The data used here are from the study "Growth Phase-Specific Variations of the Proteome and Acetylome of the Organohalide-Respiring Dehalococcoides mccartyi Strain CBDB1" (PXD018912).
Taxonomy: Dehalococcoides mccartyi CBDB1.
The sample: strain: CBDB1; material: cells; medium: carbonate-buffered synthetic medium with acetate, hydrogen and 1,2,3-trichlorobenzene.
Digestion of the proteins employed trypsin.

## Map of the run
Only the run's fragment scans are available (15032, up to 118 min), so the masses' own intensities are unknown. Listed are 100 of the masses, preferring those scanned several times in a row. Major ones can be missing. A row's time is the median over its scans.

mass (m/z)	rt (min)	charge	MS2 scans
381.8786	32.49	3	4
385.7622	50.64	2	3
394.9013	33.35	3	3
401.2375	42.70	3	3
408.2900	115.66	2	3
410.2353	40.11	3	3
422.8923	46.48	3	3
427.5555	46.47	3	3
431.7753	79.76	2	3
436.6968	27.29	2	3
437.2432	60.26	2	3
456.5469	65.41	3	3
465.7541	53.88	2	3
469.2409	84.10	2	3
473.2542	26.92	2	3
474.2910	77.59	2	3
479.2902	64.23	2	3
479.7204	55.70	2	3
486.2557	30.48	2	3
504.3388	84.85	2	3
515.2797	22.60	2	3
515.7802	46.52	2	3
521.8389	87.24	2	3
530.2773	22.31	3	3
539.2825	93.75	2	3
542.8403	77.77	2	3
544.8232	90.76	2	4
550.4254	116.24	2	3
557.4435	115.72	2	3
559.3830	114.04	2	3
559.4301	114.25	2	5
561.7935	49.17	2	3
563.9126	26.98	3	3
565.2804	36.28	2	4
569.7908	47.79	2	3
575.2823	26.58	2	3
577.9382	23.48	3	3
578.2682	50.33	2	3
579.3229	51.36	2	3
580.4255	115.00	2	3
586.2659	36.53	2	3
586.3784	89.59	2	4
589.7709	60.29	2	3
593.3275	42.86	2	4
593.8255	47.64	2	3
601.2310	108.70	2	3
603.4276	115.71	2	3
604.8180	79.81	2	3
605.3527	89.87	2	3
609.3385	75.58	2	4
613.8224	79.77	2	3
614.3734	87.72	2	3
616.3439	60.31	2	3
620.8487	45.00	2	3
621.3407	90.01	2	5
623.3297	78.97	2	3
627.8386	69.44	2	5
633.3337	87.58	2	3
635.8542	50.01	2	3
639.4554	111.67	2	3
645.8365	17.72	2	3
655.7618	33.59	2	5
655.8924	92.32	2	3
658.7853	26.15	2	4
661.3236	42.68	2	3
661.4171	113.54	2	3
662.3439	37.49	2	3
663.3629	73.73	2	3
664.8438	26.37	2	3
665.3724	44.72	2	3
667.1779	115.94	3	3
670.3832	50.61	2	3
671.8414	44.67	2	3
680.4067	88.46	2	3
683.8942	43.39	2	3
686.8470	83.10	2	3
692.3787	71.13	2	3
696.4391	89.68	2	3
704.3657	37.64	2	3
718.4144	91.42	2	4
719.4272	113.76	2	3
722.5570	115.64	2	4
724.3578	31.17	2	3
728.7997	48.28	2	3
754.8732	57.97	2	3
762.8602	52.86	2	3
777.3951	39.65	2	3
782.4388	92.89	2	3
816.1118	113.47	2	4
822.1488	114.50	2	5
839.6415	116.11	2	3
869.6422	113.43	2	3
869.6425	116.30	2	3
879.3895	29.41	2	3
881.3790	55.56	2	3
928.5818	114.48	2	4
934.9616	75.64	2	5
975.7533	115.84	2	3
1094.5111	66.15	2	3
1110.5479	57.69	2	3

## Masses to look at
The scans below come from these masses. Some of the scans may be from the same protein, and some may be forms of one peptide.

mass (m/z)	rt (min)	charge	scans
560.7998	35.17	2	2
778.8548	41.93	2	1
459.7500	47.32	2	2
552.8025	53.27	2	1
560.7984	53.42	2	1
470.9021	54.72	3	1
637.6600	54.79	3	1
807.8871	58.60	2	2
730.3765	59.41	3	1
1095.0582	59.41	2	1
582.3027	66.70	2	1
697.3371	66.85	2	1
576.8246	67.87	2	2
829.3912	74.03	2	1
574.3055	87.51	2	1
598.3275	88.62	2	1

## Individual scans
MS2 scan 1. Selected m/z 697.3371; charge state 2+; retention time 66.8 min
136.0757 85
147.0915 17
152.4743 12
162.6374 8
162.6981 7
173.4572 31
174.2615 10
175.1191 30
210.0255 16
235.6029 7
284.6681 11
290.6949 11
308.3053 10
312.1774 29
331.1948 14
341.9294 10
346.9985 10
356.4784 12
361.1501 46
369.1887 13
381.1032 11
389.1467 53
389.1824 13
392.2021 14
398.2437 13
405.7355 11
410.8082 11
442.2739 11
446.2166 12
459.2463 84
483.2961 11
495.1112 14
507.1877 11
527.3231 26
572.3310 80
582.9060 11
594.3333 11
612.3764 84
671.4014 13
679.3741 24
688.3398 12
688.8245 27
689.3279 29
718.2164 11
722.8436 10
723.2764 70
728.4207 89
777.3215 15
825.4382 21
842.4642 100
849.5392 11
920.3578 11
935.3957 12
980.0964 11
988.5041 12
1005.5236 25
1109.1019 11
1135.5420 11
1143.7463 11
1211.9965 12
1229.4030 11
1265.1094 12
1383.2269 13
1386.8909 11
Candidate: (-17.03)-QNYYNGVIFHR (99%)
Protein: Peptidyl-prolyl cis-trans isomerase (ppiB, A0A916NZM8)
Ion assignments: 136.0757: immonium Y; 175.1191: y1+; 312.1774: y2+; 361.1501: a3+; 389.1467: b3+; 459.2463: y3+; 572.3310: y4+; 671.4014: y5+; 688.8245: prec-NH3++; 689.3279: prec-NH3++ isotope; 723.2764: b6+; 728.4207: y6+; 825.4382: y7-NH3+; 842.4642: y7+; 988.5041: y8-NH3+; 1005.5236: y8+

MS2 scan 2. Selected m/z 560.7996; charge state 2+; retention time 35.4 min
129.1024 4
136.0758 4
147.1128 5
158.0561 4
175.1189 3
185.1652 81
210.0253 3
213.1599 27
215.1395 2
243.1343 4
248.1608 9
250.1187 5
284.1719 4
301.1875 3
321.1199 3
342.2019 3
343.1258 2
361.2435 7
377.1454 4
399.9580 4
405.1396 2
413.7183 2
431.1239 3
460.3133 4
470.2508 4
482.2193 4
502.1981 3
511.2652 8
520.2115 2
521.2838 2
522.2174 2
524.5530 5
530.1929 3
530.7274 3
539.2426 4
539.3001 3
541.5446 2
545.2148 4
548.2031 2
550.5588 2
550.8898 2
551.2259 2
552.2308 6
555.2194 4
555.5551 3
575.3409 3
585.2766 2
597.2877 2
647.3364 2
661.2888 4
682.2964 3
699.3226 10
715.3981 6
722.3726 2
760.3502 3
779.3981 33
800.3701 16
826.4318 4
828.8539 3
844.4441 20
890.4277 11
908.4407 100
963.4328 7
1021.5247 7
Candidate: VIEGM(+15.99)DVITK (99%)
Protein: Peptidyl-prolyl cis-trans isomerase (ppiB, A0A916NZM8)
Ion assignments: 129.1024: y1-H2O+; 147.1128: y1+; 185.1652: a2+; 213.1599: b2+; 215.1395: IT internal; 243.1343: IE internal; 248.1608: y2+; 342.2019: b3+; 361.2435: y3+; 460.3133: y4+; 511.2652: y9++; 575.3409: y5+; 597.2877: b6-CH4SO+; 661.2888: b6+; 715.3981: y7-CH4SO+; 722.3726: y6+; 760.3502: b7+; 779.3981: y7+; 844.4441: y8-CH4SO+; 890.4277: y8-H2O+; 908.4407: y8+; 1021.5247: y9+

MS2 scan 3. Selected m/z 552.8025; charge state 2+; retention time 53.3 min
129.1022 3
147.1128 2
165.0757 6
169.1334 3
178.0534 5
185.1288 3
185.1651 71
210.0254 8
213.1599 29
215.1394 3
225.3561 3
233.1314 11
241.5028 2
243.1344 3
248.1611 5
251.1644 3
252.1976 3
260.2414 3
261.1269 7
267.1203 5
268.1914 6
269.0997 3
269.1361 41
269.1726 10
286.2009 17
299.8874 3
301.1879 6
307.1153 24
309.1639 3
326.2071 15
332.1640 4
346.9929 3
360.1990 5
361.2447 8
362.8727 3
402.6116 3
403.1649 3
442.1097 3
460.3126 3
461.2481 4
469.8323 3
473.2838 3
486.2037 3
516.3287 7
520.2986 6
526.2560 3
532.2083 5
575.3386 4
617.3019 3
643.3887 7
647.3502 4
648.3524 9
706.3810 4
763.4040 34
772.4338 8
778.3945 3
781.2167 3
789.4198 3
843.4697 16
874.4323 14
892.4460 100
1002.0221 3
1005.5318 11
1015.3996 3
Compared with scan 2, this peptide measures about 15.99 Da lighter. The peaks in common include that scan's b2+, y1+, y2+, y3+, y4+ and y5+. Moved by the same mass: that scan's y6+ to 706.3810, y7+ to 763.4040, y8+ to 892.4460, y9+ to 1005.5318.
Candidate: VIEGMDVITK (99%)
Protein: Peptidyl-prolyl cis-trans isomerase (ppiB, A0A916NZM8)
Ion assignments: 129.1022: y1-H2O+; 147.1128: y1+; 185.1651: a2+; 213.1599: b2+; 215.1394: IT internal; 243.1344: IE internal; 248.1611: y2+; 361.2447: y3+; 403.1649: GMDV internal; 460.3126: y4+; 575.3386: y5+; 706.3810: y6+; 763.4040: y7+; 874.4323: y8-H2O+; 892.4460: y8+; 1005.5318: y9+

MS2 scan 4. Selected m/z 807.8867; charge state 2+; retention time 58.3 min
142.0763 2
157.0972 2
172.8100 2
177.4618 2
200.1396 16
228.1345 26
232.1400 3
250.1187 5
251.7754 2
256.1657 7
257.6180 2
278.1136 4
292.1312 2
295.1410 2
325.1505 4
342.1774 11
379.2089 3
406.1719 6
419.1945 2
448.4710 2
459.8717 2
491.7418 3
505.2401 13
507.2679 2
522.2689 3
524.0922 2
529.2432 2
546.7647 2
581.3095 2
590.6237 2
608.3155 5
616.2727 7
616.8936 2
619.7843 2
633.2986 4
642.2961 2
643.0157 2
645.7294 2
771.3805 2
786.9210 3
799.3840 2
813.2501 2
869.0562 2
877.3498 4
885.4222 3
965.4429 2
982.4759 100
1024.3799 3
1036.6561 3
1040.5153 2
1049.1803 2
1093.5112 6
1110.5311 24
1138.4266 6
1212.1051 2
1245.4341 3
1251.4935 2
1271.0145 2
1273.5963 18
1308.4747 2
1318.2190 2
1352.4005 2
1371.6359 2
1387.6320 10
Candidate: NLNYQPNYTQFGR (99%)
Protein: Peptidyl-prolyl cis-trans isomerase (ppiB, A0A916NZM8)
Ion assignments: 200.1396: a2+; 228.1345: b2+; 232.1400: y2+; 250.1187: NY-CO internal; 278.1136: NY internal; 292.1312: YQ internal; 325.1505: b3-NH3+; 342.1774: b3+; 379.2089: y3+; 406.1719: NYQ internal; 491.7418: y8++; 505.2401: b4+; 507.2679: y4+; 546.7647: y9-H2O++; 608.3155: y5+; 616.2727: b5-NH3+; 633.2986: b5+; 771.3805: y6+; 885.4222: y7+; 965.4429: y8-NH3+; 982.4759: y8+; 1093.5112: y9-NH3+; 1110.5311: y9+; 1273.5963: y10+; 1387.6320: y11+

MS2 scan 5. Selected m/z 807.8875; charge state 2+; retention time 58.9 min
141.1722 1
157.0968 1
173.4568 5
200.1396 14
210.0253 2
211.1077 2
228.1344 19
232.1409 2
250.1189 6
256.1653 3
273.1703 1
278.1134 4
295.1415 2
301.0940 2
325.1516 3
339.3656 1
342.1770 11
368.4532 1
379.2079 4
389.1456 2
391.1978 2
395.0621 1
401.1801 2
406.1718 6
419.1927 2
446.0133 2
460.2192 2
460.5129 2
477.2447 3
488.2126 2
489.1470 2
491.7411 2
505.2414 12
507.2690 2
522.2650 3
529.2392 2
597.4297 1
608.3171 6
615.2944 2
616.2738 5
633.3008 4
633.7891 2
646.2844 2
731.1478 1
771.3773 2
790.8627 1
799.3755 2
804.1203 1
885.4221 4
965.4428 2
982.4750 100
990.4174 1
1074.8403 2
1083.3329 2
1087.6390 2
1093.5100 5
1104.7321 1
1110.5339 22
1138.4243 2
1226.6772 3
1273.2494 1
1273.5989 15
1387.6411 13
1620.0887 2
Same precursor as scan 4. The peaks in common include that scan's y5+, y6+, y7+, y8+, y8++, y9+, y10+ and y11+.
Candidate: NLNYQPNYTQFGR (99%)
Protein: Peptidyl-prolyl cis-trans isomerase (ppiB, A0A916NZM8)
Ion assignments: 200.1396: a2+; 211.1077: b2-NH3+; 228.1344: b2+; 232.1409: y2+; 250.1189: NY-CO internal; 278.1134: NY internal; 325.1516: b3-NH3+; 342.1770: b3+; 379.2079: y3+; 391.1978: LNY internal; 406.1718: NYQ internal; 477.2447: a4+; 488.2126: b4-NH3+; 491.7411: y8++; 505.2414: b4+; 507.2690: y4+; 608.3171: y5+; 615.2944: b5-H2O+; 616.2738: b5-NH3+; 633.3008: b5+; 771.3773: y6+; 799.3755: prec-NH3++; 885.4221: y7+; 965.4428: y8-NH3+; 982.4750: y8+; 1093.5100: y9-NH3+; 1110.5339: y9+; 1273.5989: y10+; 1387.6411: y11+

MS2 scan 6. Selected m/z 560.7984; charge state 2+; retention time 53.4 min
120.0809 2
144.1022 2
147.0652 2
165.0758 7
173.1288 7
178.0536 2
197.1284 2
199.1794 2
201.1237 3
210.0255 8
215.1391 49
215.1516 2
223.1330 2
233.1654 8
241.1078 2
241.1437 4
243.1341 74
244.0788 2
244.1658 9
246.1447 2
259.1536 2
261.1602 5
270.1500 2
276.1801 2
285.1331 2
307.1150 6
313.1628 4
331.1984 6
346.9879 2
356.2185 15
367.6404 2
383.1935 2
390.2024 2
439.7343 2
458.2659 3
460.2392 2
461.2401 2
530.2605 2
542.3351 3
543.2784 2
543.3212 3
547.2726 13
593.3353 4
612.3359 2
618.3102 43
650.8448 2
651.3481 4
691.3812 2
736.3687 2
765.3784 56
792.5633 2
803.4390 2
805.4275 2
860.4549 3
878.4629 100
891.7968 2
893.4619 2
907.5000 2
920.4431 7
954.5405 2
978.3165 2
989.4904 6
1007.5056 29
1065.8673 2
Candidate: IELFASESPK (99%)
Protein: Peptidyl-prolyl cis-trans isomerase (ppiB, A0A916NZM8)
Ion assignments: 120.0809: immonium F; 215.1391: a2+; 233.1654: LF-CO internal; 243.1341: b2+; 244.1658: y2+; 261.1602: LF internal; 331.1984: y3+; 356.2185: b3+; 383.1935: y7++; 390.2024: ELF internal; 439.7343: y8++; 460.2392: y4+; 461.2401: ELFA internal; 547.2726: y5+; 618.3102: y6+; 765.3784: y7+; 860.4549: y8-H2O+; 878.4629: y8+; 989.4904: y9-H2O+; 1007.5056: y9+

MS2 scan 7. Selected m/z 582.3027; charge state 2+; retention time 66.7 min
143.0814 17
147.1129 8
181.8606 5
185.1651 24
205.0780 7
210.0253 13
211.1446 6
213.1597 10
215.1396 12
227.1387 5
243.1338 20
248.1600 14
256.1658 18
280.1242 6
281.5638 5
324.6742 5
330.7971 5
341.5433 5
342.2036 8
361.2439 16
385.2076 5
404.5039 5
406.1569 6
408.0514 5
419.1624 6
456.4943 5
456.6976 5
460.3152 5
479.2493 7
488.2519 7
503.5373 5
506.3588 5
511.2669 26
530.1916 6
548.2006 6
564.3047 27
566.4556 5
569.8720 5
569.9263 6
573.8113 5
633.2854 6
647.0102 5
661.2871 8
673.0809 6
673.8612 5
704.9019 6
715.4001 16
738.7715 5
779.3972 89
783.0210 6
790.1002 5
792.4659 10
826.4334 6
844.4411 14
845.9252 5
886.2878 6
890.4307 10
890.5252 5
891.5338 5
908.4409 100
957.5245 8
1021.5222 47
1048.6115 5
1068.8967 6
Compared with scan 2, the neutral mass is about 43.01 Da heavier. The peaks in common include scan 2's y1+, y2+, y3+, y4+, y7+, y8+, y9+ and y9++. Shifted by that mass: scan 2's b2+ to 256.1658, b3+ to 385.2076.
Candidate: (+43.01)-VIEGM(+15.99)DVITK (80%); else other (20%)
Protein: Peptidyl-prolyl cis-trans isomerase (ppiB, A0A916NZM8), if the peptide is right
Ion assignments: 143.0814: b1+; 147.1129: y1+; 185.1651: VI-CO internal; 213.1597: VI internal; 215.1396: IT internal; 243.1338: IE internal; 248.1600: y2+; 256.1658: b2+; 361.2439: y3+; 385.2076: b3+; 419.1624: GM(+15.99)DV internal; 460.3152: y4+; 511.2669: y9++; 715.4001: y7-CH4SO+; 779.3972: y7+; 844.4411: y8-CH4SO+; 890.4307: y8-H2O+; 908.4409: y8+; 957.5245: y9-CH4SO+; 1021.5222: y9+

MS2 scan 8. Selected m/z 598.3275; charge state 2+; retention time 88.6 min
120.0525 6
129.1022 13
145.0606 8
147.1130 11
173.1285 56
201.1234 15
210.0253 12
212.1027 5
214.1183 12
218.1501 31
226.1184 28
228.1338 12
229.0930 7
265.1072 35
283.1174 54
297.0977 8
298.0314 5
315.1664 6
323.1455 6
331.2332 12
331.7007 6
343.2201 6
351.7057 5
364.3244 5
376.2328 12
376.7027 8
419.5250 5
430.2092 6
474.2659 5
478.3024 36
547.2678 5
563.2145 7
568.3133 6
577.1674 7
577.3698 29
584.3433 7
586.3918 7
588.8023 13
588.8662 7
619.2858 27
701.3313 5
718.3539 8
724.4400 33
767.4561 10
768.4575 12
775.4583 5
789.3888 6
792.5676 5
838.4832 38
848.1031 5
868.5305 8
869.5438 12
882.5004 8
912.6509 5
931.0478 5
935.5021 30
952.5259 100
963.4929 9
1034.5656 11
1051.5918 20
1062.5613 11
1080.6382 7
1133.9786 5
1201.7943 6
Candidate: (+43.01)-TVNNFVFLAK (90%)
Protein: Peptidyl-prolyl cis-trans isomerase (ppiB, A0A916NZM8)
Ion assignments: 129.1022: y1-H2O+; 145.0606: b1+; 147.1130: y1+; 201.1234: y2-NH3+; 214.1183: VN internal; 218.1501: y2+; 226.1184: b2-H2O+; 229.0930: NN internal; 331.2332: y3+; 478.3024: y4+; 577.3698: y5+; 619.2858: b5+; 701.3313: b6-NH3+; 718.3539: b6+; 724.4400: y6+; 838.4832: y7+; 935.5021: y8-NH3+; 952.5259: y8+; 1034.5656: y9-NH3+; 1051.5918: y9+

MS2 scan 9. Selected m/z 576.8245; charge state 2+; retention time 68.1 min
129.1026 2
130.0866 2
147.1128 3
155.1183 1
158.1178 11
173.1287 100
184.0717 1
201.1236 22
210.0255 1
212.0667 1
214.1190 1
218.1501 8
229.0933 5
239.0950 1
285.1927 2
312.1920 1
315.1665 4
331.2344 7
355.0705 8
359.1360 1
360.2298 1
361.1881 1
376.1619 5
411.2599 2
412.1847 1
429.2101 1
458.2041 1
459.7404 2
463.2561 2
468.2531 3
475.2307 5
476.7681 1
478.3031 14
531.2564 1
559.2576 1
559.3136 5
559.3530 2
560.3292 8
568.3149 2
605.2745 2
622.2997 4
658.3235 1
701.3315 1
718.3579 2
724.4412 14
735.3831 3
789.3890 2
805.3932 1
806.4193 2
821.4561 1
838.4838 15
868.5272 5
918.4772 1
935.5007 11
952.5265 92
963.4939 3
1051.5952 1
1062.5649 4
Relative to scan 8, the neutral mass is about 43.01 Da lighter. Recurring here: that scan's y1+, y2+, y3+, y4+, y6+, y7+, y8+ and y9+.
Candidate: TVNNFVFLAK (99%)
Protein: Peptidyl-prolyl cis-trans isomerase (ppiB, A0A916NZM8)
Ion assignments: 129.1026: y1-H2O+; 130.0866: y1-NH3+; 147.1128: y1+; 173.1287: a2+; 201.1236: b2+; 214.1190: VN internal; 218.1501: y2+; 229.0933: NN internal; 315.1665: b3+; 331.2344: y3+; 360.2298: VFL internal; 361.1881: NFV internal; 376.1619: NNF internal; 412.1847: b4-NH3+; 429.2101: b4+; 468.2531: y8-NH3++; 475.2307: VNNF internal; 476.7681: y8++; 478.3031: y4+; 559.2576: b5-NH3+; 568.3149: prec-NH3++; 658.3235: b6-NH3+; 724.4412: y6+; 805.3932: b7-NH3+; 821.4561: y7-NH3+; 838.4838: y7+; 918.4772: b8-NH3+; 935.5007: b8+; 952.5265: y8+; 1051.5952: y9+

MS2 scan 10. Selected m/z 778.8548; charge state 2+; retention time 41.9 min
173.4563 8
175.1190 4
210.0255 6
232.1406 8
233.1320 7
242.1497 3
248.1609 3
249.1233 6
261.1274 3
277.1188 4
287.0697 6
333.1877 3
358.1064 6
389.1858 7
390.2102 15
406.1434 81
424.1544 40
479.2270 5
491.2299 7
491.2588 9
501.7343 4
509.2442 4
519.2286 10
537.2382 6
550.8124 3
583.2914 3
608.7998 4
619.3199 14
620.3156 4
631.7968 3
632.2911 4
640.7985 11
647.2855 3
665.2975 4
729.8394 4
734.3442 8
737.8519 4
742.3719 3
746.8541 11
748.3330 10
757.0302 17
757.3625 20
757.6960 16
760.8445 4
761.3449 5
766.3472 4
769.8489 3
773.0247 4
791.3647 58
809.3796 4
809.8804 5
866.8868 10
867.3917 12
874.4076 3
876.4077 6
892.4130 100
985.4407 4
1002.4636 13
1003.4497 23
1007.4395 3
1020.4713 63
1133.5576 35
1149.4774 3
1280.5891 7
Candidate: EFM(+15.99)IQTGDQTGTGR (99%)
Protein: Peptidyl-prolyl cis-trans isomerase (ppiB, A0A916NZM8)
Ion assignments: 175.1190: y1+; 232.1406: y2+; 233.1320: M(+15.99)I-CO internal; 242.1497: IQ internal; 249.1233: a2+; 261.1274: M(+15.99)I internal; 277.1188: b2+; 333.1877: y3+; 389.1858: M(+15.99)IQ internal; 390.2102: y4+; 406.1434: b3-H2O+; 424.1544: b3+; 491.2588: y5+; 501.7343: y10-H2O++; 509.2442: a4+; 519.2286: b4-H2O+; 537.2382: b4+; 608.7998: y12-CH4SO++; 619.3199: y6+; 631.7968: y12-H2O++; 632.2911: y12-NH3++; 640.7985: y12++; 647.2855: b5-H2O+; 665.2975: b5+; 734.3442: y7+; 746.8541: prec-CH4SO++; 748.3330: b6-H2O+; 766.3472: b6+; 769.8489: prec-H2O++; 791.3647: y8+; 874.4076: y9-H2O+; 892.4130: y9+; 1002.4636: y10-H2O+; 1003.4497: y10-NH3+; 1020.4713: y10+; 1133.5576: y11+; 1280.5891: y12+

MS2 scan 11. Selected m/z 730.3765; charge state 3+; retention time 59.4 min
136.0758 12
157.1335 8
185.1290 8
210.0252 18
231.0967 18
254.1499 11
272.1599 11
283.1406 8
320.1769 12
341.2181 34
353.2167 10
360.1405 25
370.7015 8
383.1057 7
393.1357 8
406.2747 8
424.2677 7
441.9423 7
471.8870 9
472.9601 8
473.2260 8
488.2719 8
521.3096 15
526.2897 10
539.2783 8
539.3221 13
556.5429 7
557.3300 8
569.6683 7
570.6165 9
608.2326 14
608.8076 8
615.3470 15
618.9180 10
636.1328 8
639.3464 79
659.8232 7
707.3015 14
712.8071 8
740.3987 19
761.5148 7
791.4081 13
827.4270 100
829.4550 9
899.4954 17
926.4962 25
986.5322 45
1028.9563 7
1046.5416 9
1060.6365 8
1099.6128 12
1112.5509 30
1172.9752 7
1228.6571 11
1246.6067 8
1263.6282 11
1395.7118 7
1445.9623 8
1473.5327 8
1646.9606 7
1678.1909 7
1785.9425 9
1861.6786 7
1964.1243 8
Candidate: LASVSVVGNSYGEVSTPSNPPK (90%)
Protein: Peptidyl-prolyl cis-trans isomerase (ppiB, A0A916NZM8)
Ion assignments: 136.0758: immonium Y; 157.1335: a2+; 185.1290: b2+; 254.1499: b3-H2O+; 272.1599: b3+; 320.1769: y6++; 341.2181: y3+; 353.2167: b4-H2O+; 370.7015: y7++; 539.3221: b6-H2O+; 557.3300: b6+; 639.3464: y6+; 740.3987: y7+; 827.4270: y8+; 926.4962: y9+; 1112.5509: y11+; 1246.6067: b13-NH3+; 1263.6282: b13+

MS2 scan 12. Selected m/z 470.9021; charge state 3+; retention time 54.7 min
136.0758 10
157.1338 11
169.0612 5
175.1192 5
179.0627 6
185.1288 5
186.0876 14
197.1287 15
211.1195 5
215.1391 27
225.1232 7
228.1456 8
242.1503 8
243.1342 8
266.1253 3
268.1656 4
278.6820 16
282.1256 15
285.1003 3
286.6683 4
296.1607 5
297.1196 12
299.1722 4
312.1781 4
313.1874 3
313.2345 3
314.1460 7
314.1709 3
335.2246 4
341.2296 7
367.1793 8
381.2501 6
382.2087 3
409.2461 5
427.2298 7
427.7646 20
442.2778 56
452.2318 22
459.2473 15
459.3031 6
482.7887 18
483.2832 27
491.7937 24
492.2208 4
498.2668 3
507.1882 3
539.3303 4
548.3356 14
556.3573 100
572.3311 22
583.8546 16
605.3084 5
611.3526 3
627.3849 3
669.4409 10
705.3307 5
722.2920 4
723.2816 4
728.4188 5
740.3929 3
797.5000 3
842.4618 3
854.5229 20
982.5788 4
Against scan 1, this peptide measures about 17.02 Da heavier. The peaks in common include that scan's y1+, y2+, y3+, y4+, y6+ and y7+.
Candidate: QNYYNGVIFHR (90%)
Protein: Peptidyl-prolyl cis-trans isomerase (ppiB, A0A916NZM8)
Ion assignments: 136.0758: immonium Y; 175.1192: y1+; 286.6683: y4++; 312.1781: y2+; 459.2473: y3+; 572.3311: y4+; 722.2920: b6-H2O+; 723.2816: b6-NH3+; 728.4188: y6+; 842.4618: y7+
Probable co-eluting peptide: ELALQGQIPGVRK, 3+, precursor 470.28. Ions: 243.1342: b2+; 314.1709: b3+; 459.3031: y4+; 556.3573: y5+; 669.4409: y6+; 740.3929: b7+; 797.5000: y7+; 854.5229: y8+; 982.5788: y9+

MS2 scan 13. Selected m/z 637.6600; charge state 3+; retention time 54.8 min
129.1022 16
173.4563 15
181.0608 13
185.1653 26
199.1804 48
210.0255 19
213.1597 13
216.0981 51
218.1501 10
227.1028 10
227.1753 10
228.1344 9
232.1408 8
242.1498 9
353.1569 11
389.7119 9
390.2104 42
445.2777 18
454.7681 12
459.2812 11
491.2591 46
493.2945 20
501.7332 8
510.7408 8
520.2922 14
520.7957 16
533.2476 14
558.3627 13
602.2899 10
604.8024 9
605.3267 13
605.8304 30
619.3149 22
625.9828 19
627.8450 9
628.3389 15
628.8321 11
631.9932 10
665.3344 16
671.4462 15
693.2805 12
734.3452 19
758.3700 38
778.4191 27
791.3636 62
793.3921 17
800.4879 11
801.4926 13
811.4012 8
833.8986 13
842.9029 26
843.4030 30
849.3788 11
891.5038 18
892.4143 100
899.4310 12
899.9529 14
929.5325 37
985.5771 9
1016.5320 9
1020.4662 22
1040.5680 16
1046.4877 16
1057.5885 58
Against scan 10, the neutral mass is about 354.26 Da heavier. The peaks in common include that scan's y2+, y4+, y5+, y6+, y7+, y8+, y9+ and y10+. Shifted by that mass: that scan's b3+ to 778.4191 (b6+ here), b4+ to 891.5038 (b7+ here).
Candidate: IIKEFM(+15.99)IQTGDQTGTGR (99%)
Protein: Peptidyl-prolyl cis-trans isomerase (ppiB, A0A916NZM8)
Ion assignments: 199.1804: a2+; 227.1753: b2+; 232.1408: y2+; 242.1498: IQ internal; 389.7119: b6++; 390.2104: y4+; 491.2591: y5+; 501.7332: y10-H2O++; 510.7408: y10++; 602.2899: y6-NH3+; 619.3149: y6+; 631.9932: prec-NH3+++; 734.3452: y7+; 778.4191: b6+; 791.3636: y8+; 833.8986: y15-H2O++; 842.9029: y15++; 843.4030: y15++ isotope; 891.5038: b7+; 892.4143: y9+; 1020.4662: y10+
Probable co-eluting peptide: SQQEELINLAK, 2+, precursor 636.84. Ions: 216.0981: b2+; 218.1501: y2+; 445.2777: y4+; 558.3627: y5+; 671.4462: y6+; 800.4879: y7+; 929.5325: y8+; 1057.5885: y9+

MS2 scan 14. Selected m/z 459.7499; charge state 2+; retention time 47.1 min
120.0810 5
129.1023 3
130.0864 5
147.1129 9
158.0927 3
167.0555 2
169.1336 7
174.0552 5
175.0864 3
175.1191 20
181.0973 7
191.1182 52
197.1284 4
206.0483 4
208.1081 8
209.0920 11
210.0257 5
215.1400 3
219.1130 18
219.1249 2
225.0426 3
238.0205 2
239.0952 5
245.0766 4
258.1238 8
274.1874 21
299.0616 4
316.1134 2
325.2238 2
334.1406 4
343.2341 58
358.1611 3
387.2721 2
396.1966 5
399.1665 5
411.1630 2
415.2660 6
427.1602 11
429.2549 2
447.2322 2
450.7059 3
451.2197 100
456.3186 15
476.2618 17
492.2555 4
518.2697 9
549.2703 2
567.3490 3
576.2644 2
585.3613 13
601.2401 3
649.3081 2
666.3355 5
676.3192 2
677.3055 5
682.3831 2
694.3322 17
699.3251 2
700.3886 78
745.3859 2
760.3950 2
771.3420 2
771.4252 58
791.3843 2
Candidate: FADELPVK (99%)
Protein: Peptidyl-prolyl cis-trans isomerase (ppiB, A0A916NZM8)
Ion assignments: 120.0810: immonium F; 129.1023: y1-H2O+; 130.0864: y1-NH3+; 147.1129: y1+; 169.1336: PV-CO internal; 191.1182: a2+; 197.1284: PV internal; 219.1130: b2+; 245.0766: DE internal; 316.1134: ADE internal; 325.2238: y3-H2O+; 334.1406: b3+; 343.2341: y3+; 358.1611: DEL internal; 456.3186: y4+; 567.3490: y5-H2O+; 576.2644: b5+; 585.3613: y5+; 682.3831: y6-H2O+; 700.3886: y6+; 771.4252: y7+

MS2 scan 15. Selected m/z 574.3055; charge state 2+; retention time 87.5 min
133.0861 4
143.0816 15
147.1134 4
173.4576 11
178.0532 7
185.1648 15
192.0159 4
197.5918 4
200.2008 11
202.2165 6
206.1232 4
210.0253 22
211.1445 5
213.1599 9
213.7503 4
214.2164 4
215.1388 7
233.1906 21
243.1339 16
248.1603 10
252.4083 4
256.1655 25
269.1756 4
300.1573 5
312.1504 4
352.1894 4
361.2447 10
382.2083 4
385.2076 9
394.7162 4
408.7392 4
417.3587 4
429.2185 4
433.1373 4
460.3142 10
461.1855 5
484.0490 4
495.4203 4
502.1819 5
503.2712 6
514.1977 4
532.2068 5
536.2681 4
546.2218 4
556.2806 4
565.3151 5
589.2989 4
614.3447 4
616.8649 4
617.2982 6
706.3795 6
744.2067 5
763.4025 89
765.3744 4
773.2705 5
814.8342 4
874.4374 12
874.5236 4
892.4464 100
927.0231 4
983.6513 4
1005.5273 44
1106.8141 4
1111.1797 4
Compared with scan 3, the neutral mass is about 43.01 Da heavier. Shared peaks include scan 3's y1+, y2+, y3+, y4+, y6+, y7+, y8+ and y9+. Shifted by that mass: scan 3's b2+ to 256.1655.
Candidate: (+43.01)-VIEGMDVITK (80%); else other (20%)
Protein: Peptidyl-prolyl cis-trans isomerase (ppiB, A0A916NZM8), if the peptide is right
Ion assignments: 143.0816: b1+; 147.1134: y1+; 185.1648: VI-CO internal; 213.1599: VI internal; 215.1388: IT internal; 243.1339: IE internal; 248.1603: y2+; 256.1655: b2+; 300.1573: IEG internal; 361.2447: y3+; 382.2083: y7++; 385.2076: b3+; 433.1373: EGMD internal; 460.3142: y4+; 503.2712: y9++; 706.3795: y6+; 763.4025: y7+; 874.4374: y8-H2O+; 892.4464: y8+; 1005.5273: y9+

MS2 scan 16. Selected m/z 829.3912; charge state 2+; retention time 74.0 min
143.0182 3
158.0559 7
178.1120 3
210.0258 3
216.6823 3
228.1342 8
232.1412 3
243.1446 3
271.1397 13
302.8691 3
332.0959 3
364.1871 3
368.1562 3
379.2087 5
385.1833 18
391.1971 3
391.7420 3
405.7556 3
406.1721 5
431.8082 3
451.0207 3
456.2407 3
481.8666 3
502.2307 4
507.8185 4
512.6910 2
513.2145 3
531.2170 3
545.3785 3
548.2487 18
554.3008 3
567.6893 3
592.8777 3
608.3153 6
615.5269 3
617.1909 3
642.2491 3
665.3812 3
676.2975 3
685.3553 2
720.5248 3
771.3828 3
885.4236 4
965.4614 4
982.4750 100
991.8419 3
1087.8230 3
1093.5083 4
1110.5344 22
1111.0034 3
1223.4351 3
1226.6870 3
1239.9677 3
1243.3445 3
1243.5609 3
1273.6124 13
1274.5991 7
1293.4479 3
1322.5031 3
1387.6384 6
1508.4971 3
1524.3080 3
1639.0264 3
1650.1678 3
Relative to scan 5, the neutral mass is about 43.01 Da heavier. Recurring here: scan 5's y2+, y3+, y5+, y6+, y7+, y8+, y9+ and y11+. Shifted by that mass: scan 5's b2+ to 271.1397, b3+ to 385.1833, b4+ to 548.2487, b5+ to 676.2975.
Candidate: (+43.01)-NLNYQPNYTQFGR (90%)
Protein: Peptidyl-prolyl cis-trans isomerase (ppiB, A0A916NZM8)
Ion assignments: 158.0559: b1+; 228.1342: LN internal; 232.1412: y2+; 243.1446: a2+; 271.1397: b2+; 368.1562: b3-NH3+; 379.2087: y3+; 385.1833: b3+; 391.1971: LNY internal; 406.1721: NYQ internal; 531.2170: b4-NH3+; 548.2487: b4+; 608.3153: y5+; 676.2975: b5+; 771.3828: y6+; 885.4236: y7+; 982.4750: y8+; 1093.5083: y9-NH3+; 1110.5344: y9+; 1387.6384: y11+

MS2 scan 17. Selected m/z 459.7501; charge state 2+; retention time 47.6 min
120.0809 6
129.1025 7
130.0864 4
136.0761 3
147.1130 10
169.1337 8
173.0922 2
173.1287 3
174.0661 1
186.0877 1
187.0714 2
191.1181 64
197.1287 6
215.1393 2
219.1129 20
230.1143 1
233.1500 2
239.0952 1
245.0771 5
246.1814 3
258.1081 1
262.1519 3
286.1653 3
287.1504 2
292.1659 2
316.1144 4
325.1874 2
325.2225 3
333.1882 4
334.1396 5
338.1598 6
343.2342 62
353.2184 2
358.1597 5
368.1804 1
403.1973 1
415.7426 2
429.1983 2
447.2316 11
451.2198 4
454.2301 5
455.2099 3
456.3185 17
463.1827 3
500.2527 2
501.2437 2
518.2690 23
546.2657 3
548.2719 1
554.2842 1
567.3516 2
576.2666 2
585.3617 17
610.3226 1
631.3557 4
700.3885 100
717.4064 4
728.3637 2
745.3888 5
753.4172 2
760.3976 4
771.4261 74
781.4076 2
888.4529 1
The same precursor as scan 14. Recurring here: scan 14's b3+, b5+, y1+, y3+, y4+, y5+, y6+ and y7+.
Candidate: FADELPVK (99%)
Protein: Peptidyl-prolyl cis-trans isomerase (ppiB, A0A916NZM8)
Ion assignments: 120.0809: immonium F; 129.1025: y1-H2O+; 130.0864: y1-NH3+; 147.1130: y1+; 169.1337: PV-CO internal; 187.0714: AD internal; 191.1181: a2+; 197.1287: PV internal; 219.1129: b2+; 245.0771: DE internal; 246.1814: y2+; 316.1144: ADE internal; 325.2225: y3-H2O+; 334.1396: b3+; 343.2342: y3+; 358.1597: DEL internal; 429.1983: ADEL internal; 456.3185: y4+; 463.1827: b4+; 548.2719: a5+; 567.3516: y5-H2O+; 576.2666: b5+; 585.3617: y5+; 700.3885: y6+; 753.4172: y7-H2O+; 771.4261: y7+

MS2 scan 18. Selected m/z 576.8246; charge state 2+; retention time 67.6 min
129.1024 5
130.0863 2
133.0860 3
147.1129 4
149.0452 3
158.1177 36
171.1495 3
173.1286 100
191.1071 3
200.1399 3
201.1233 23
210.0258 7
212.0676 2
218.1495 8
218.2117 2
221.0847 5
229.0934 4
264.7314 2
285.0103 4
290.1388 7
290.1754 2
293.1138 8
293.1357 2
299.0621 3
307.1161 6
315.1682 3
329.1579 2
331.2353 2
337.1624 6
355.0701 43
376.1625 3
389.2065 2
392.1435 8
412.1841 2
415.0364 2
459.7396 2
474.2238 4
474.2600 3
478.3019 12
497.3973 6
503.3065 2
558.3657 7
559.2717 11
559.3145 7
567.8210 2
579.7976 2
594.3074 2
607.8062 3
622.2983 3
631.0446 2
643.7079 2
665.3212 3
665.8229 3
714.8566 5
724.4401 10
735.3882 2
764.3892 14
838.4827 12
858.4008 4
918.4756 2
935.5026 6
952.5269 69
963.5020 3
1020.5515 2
Same precursor as scan 9. Recurring here: that scan's b8+, y1+, y2+, y3+, y4+, y6+, y7+ and y8+.
Candidate: TVNNFVFLAK (99%)
Protein: Peptidyl-prolyl cis-trans isomerase (ppiB, A0A916NZM8)
Ion assignments: 129.1024: y1-H2O+; 130.0863: y1-NH3+; 147.1129: y1+; 173.1286: a2+; 200.1399: y2-H2O+; 201.1233: b2+; 218.1495: y2+; 229.0934: NN internal; 315.1682: b3+; 331.2353: y3+; 376.1625: NNF internal; 412.1841: b4-NH3+; 478.3019: y4+; 567.8210: prec-H2O++; 724.4401: y6+; 838.4827: y7+; 918.4756: b8-NH3+; 935.5026: b8+; 952.5269: y8+

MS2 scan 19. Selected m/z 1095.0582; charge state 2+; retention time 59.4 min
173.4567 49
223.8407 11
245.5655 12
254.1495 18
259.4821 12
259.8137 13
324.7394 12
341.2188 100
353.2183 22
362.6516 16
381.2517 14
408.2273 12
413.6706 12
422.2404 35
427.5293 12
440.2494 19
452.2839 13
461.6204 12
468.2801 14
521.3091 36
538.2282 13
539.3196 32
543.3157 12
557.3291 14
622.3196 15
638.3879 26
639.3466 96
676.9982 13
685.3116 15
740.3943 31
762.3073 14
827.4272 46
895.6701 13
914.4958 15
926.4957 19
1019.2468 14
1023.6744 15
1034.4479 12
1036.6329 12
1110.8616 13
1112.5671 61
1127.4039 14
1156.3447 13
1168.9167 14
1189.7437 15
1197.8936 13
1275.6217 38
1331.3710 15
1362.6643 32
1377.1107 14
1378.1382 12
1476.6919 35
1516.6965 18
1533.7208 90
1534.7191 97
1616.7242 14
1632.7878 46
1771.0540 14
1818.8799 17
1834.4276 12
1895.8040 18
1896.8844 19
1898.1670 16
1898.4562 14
Same neutral mass as scan 11, in a different charge state and at about the same time. The peaks in common include that scan's b6+, y3+, y6+, y7+, y8+, y9+ and y11+.
Candidate: LASVSVVGNSYGEVSTPSNPPK (99%)
Protein: Peptidyl-prolyl cis-trans isomerase (ppiB, A0A916NZM8)
Ion assignments: 254.1495: b3-H2O+; 341.2188: y3+; 353.2183: b4-H2O+; 440.2494: b5-H2O+; 539.3196: b6-H2O+; 557.3291: b6+; 622.3196: y6-NH3+; 638.3879: b7-H2O+; 639.3466: y6+; 740.3943: y7+; 827.4272: y8+; 914.4958: b10+; 926.4957: y9+; 1112.5671: y11+; 1275.6217: y12+; 1476.6919: y14+; 1516.6965: y15-NH3+; 1533.7208: y15+; 1534.7191: y15+ isotope; 1632.7878: y16+; 1818.8799: y18+

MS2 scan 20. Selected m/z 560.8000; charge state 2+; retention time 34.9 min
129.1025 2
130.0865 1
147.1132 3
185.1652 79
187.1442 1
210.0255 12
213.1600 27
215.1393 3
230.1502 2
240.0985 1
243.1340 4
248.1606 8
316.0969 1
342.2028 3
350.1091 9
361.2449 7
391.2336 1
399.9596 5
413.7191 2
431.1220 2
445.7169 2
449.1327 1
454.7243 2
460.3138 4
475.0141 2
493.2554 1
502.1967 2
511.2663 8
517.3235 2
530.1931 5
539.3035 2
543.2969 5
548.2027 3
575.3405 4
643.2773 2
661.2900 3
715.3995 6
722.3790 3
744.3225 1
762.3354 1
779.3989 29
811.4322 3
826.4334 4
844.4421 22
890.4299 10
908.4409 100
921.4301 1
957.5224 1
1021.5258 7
The same precursor as scan 2. The peaks in common include scan 2's y3+, y4+, y5+, y6+, y7+, y8+, y9+ and y9++.
Candidate: VIEGM(+15.99)DVITK (99%)
Protein: Peptidyl-prolyl cis-trans isomerase (ppiB, A0A916NZM8)
Ion assignments: 129.1025: y1-H2O+; 130.0865: y1-NH3+; 147.1132: y1+; 185.1652: a2+; 187.1442: IT-CO internal; 213.1600: b2+; 215.1393: IT internal; 230.1502: y2-H2O+; 243.1340: IE internal; 248.1606: y2+; 342.2028: b3+; 361.2449: y3+; 445.7169: y8-H2O++; 449.1327: EGM(+15.99)D internal; 454.7243: y8++; 460.3138: y4+; 511.2663: y9++; 575.3405: y5+; 643.2773: b6-H2O+; 661.2900: b6+; 715.3995: y7-CH4SO+; 722.3790: y6+; 779.3989: y7+; 844.4421: y8-CH4SO+; 890.4299: y8-H2O+; 908.4409: y8+; 957.5224: y9-CH4SO+; 1021.5258: y9+

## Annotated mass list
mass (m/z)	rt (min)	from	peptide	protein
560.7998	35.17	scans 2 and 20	VIEGM(+15.99)DVITK	ppiB
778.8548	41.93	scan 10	EFM(+15.99)IQTGDQTGTGR	ppiB
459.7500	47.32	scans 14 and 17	FADELPVK	ppiB
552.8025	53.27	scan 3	VIEGMDVITK	ppiB
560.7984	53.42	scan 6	IELFASESPK	ppiB
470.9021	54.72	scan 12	QNYYNGVIFHR	ppiB
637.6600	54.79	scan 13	IIKEFM(+15.99)IQTGDQTGTGR	ppiB
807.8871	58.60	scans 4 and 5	NLNYQPNYTQFGR	ppiB
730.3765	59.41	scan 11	LASVSVVGNSYGEVSTPSNPPK	ppiB
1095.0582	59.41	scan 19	LASVSVVGNSYGEVSTPSNPPK	ppiB
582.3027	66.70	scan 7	(+43.01)-VIEGM(+15.99)DVITK (uncertain)	ppiB, if the peptide is right
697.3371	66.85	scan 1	(-17.03)-QNYYNGVIFHR	ppiB
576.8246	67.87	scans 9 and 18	TVNNFVFLAK	ppiB
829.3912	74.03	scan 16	(+43.01)-NLNYQPNYTQFGR	ppiB
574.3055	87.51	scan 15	(+43.01)-VIEGMDVITK (uncertain)	ppiB, if the peptide is right
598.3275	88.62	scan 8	(+43.01)-TVNNFVFLAK	ppiB

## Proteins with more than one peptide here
- Scans 1, 2, 3, 4, 5, 6, 8, 9, 10, 11, 12, 13, 14, 16, 17, 18, 19 and 20: 9 peptides of Peptidyl-prolyl cis-trans isomerase (ppiB, A0A916NZM8). These scans cover residues 62-109, 116-123 and 155-199 of its 208 residues. Scans 7 and 15 may belong here too.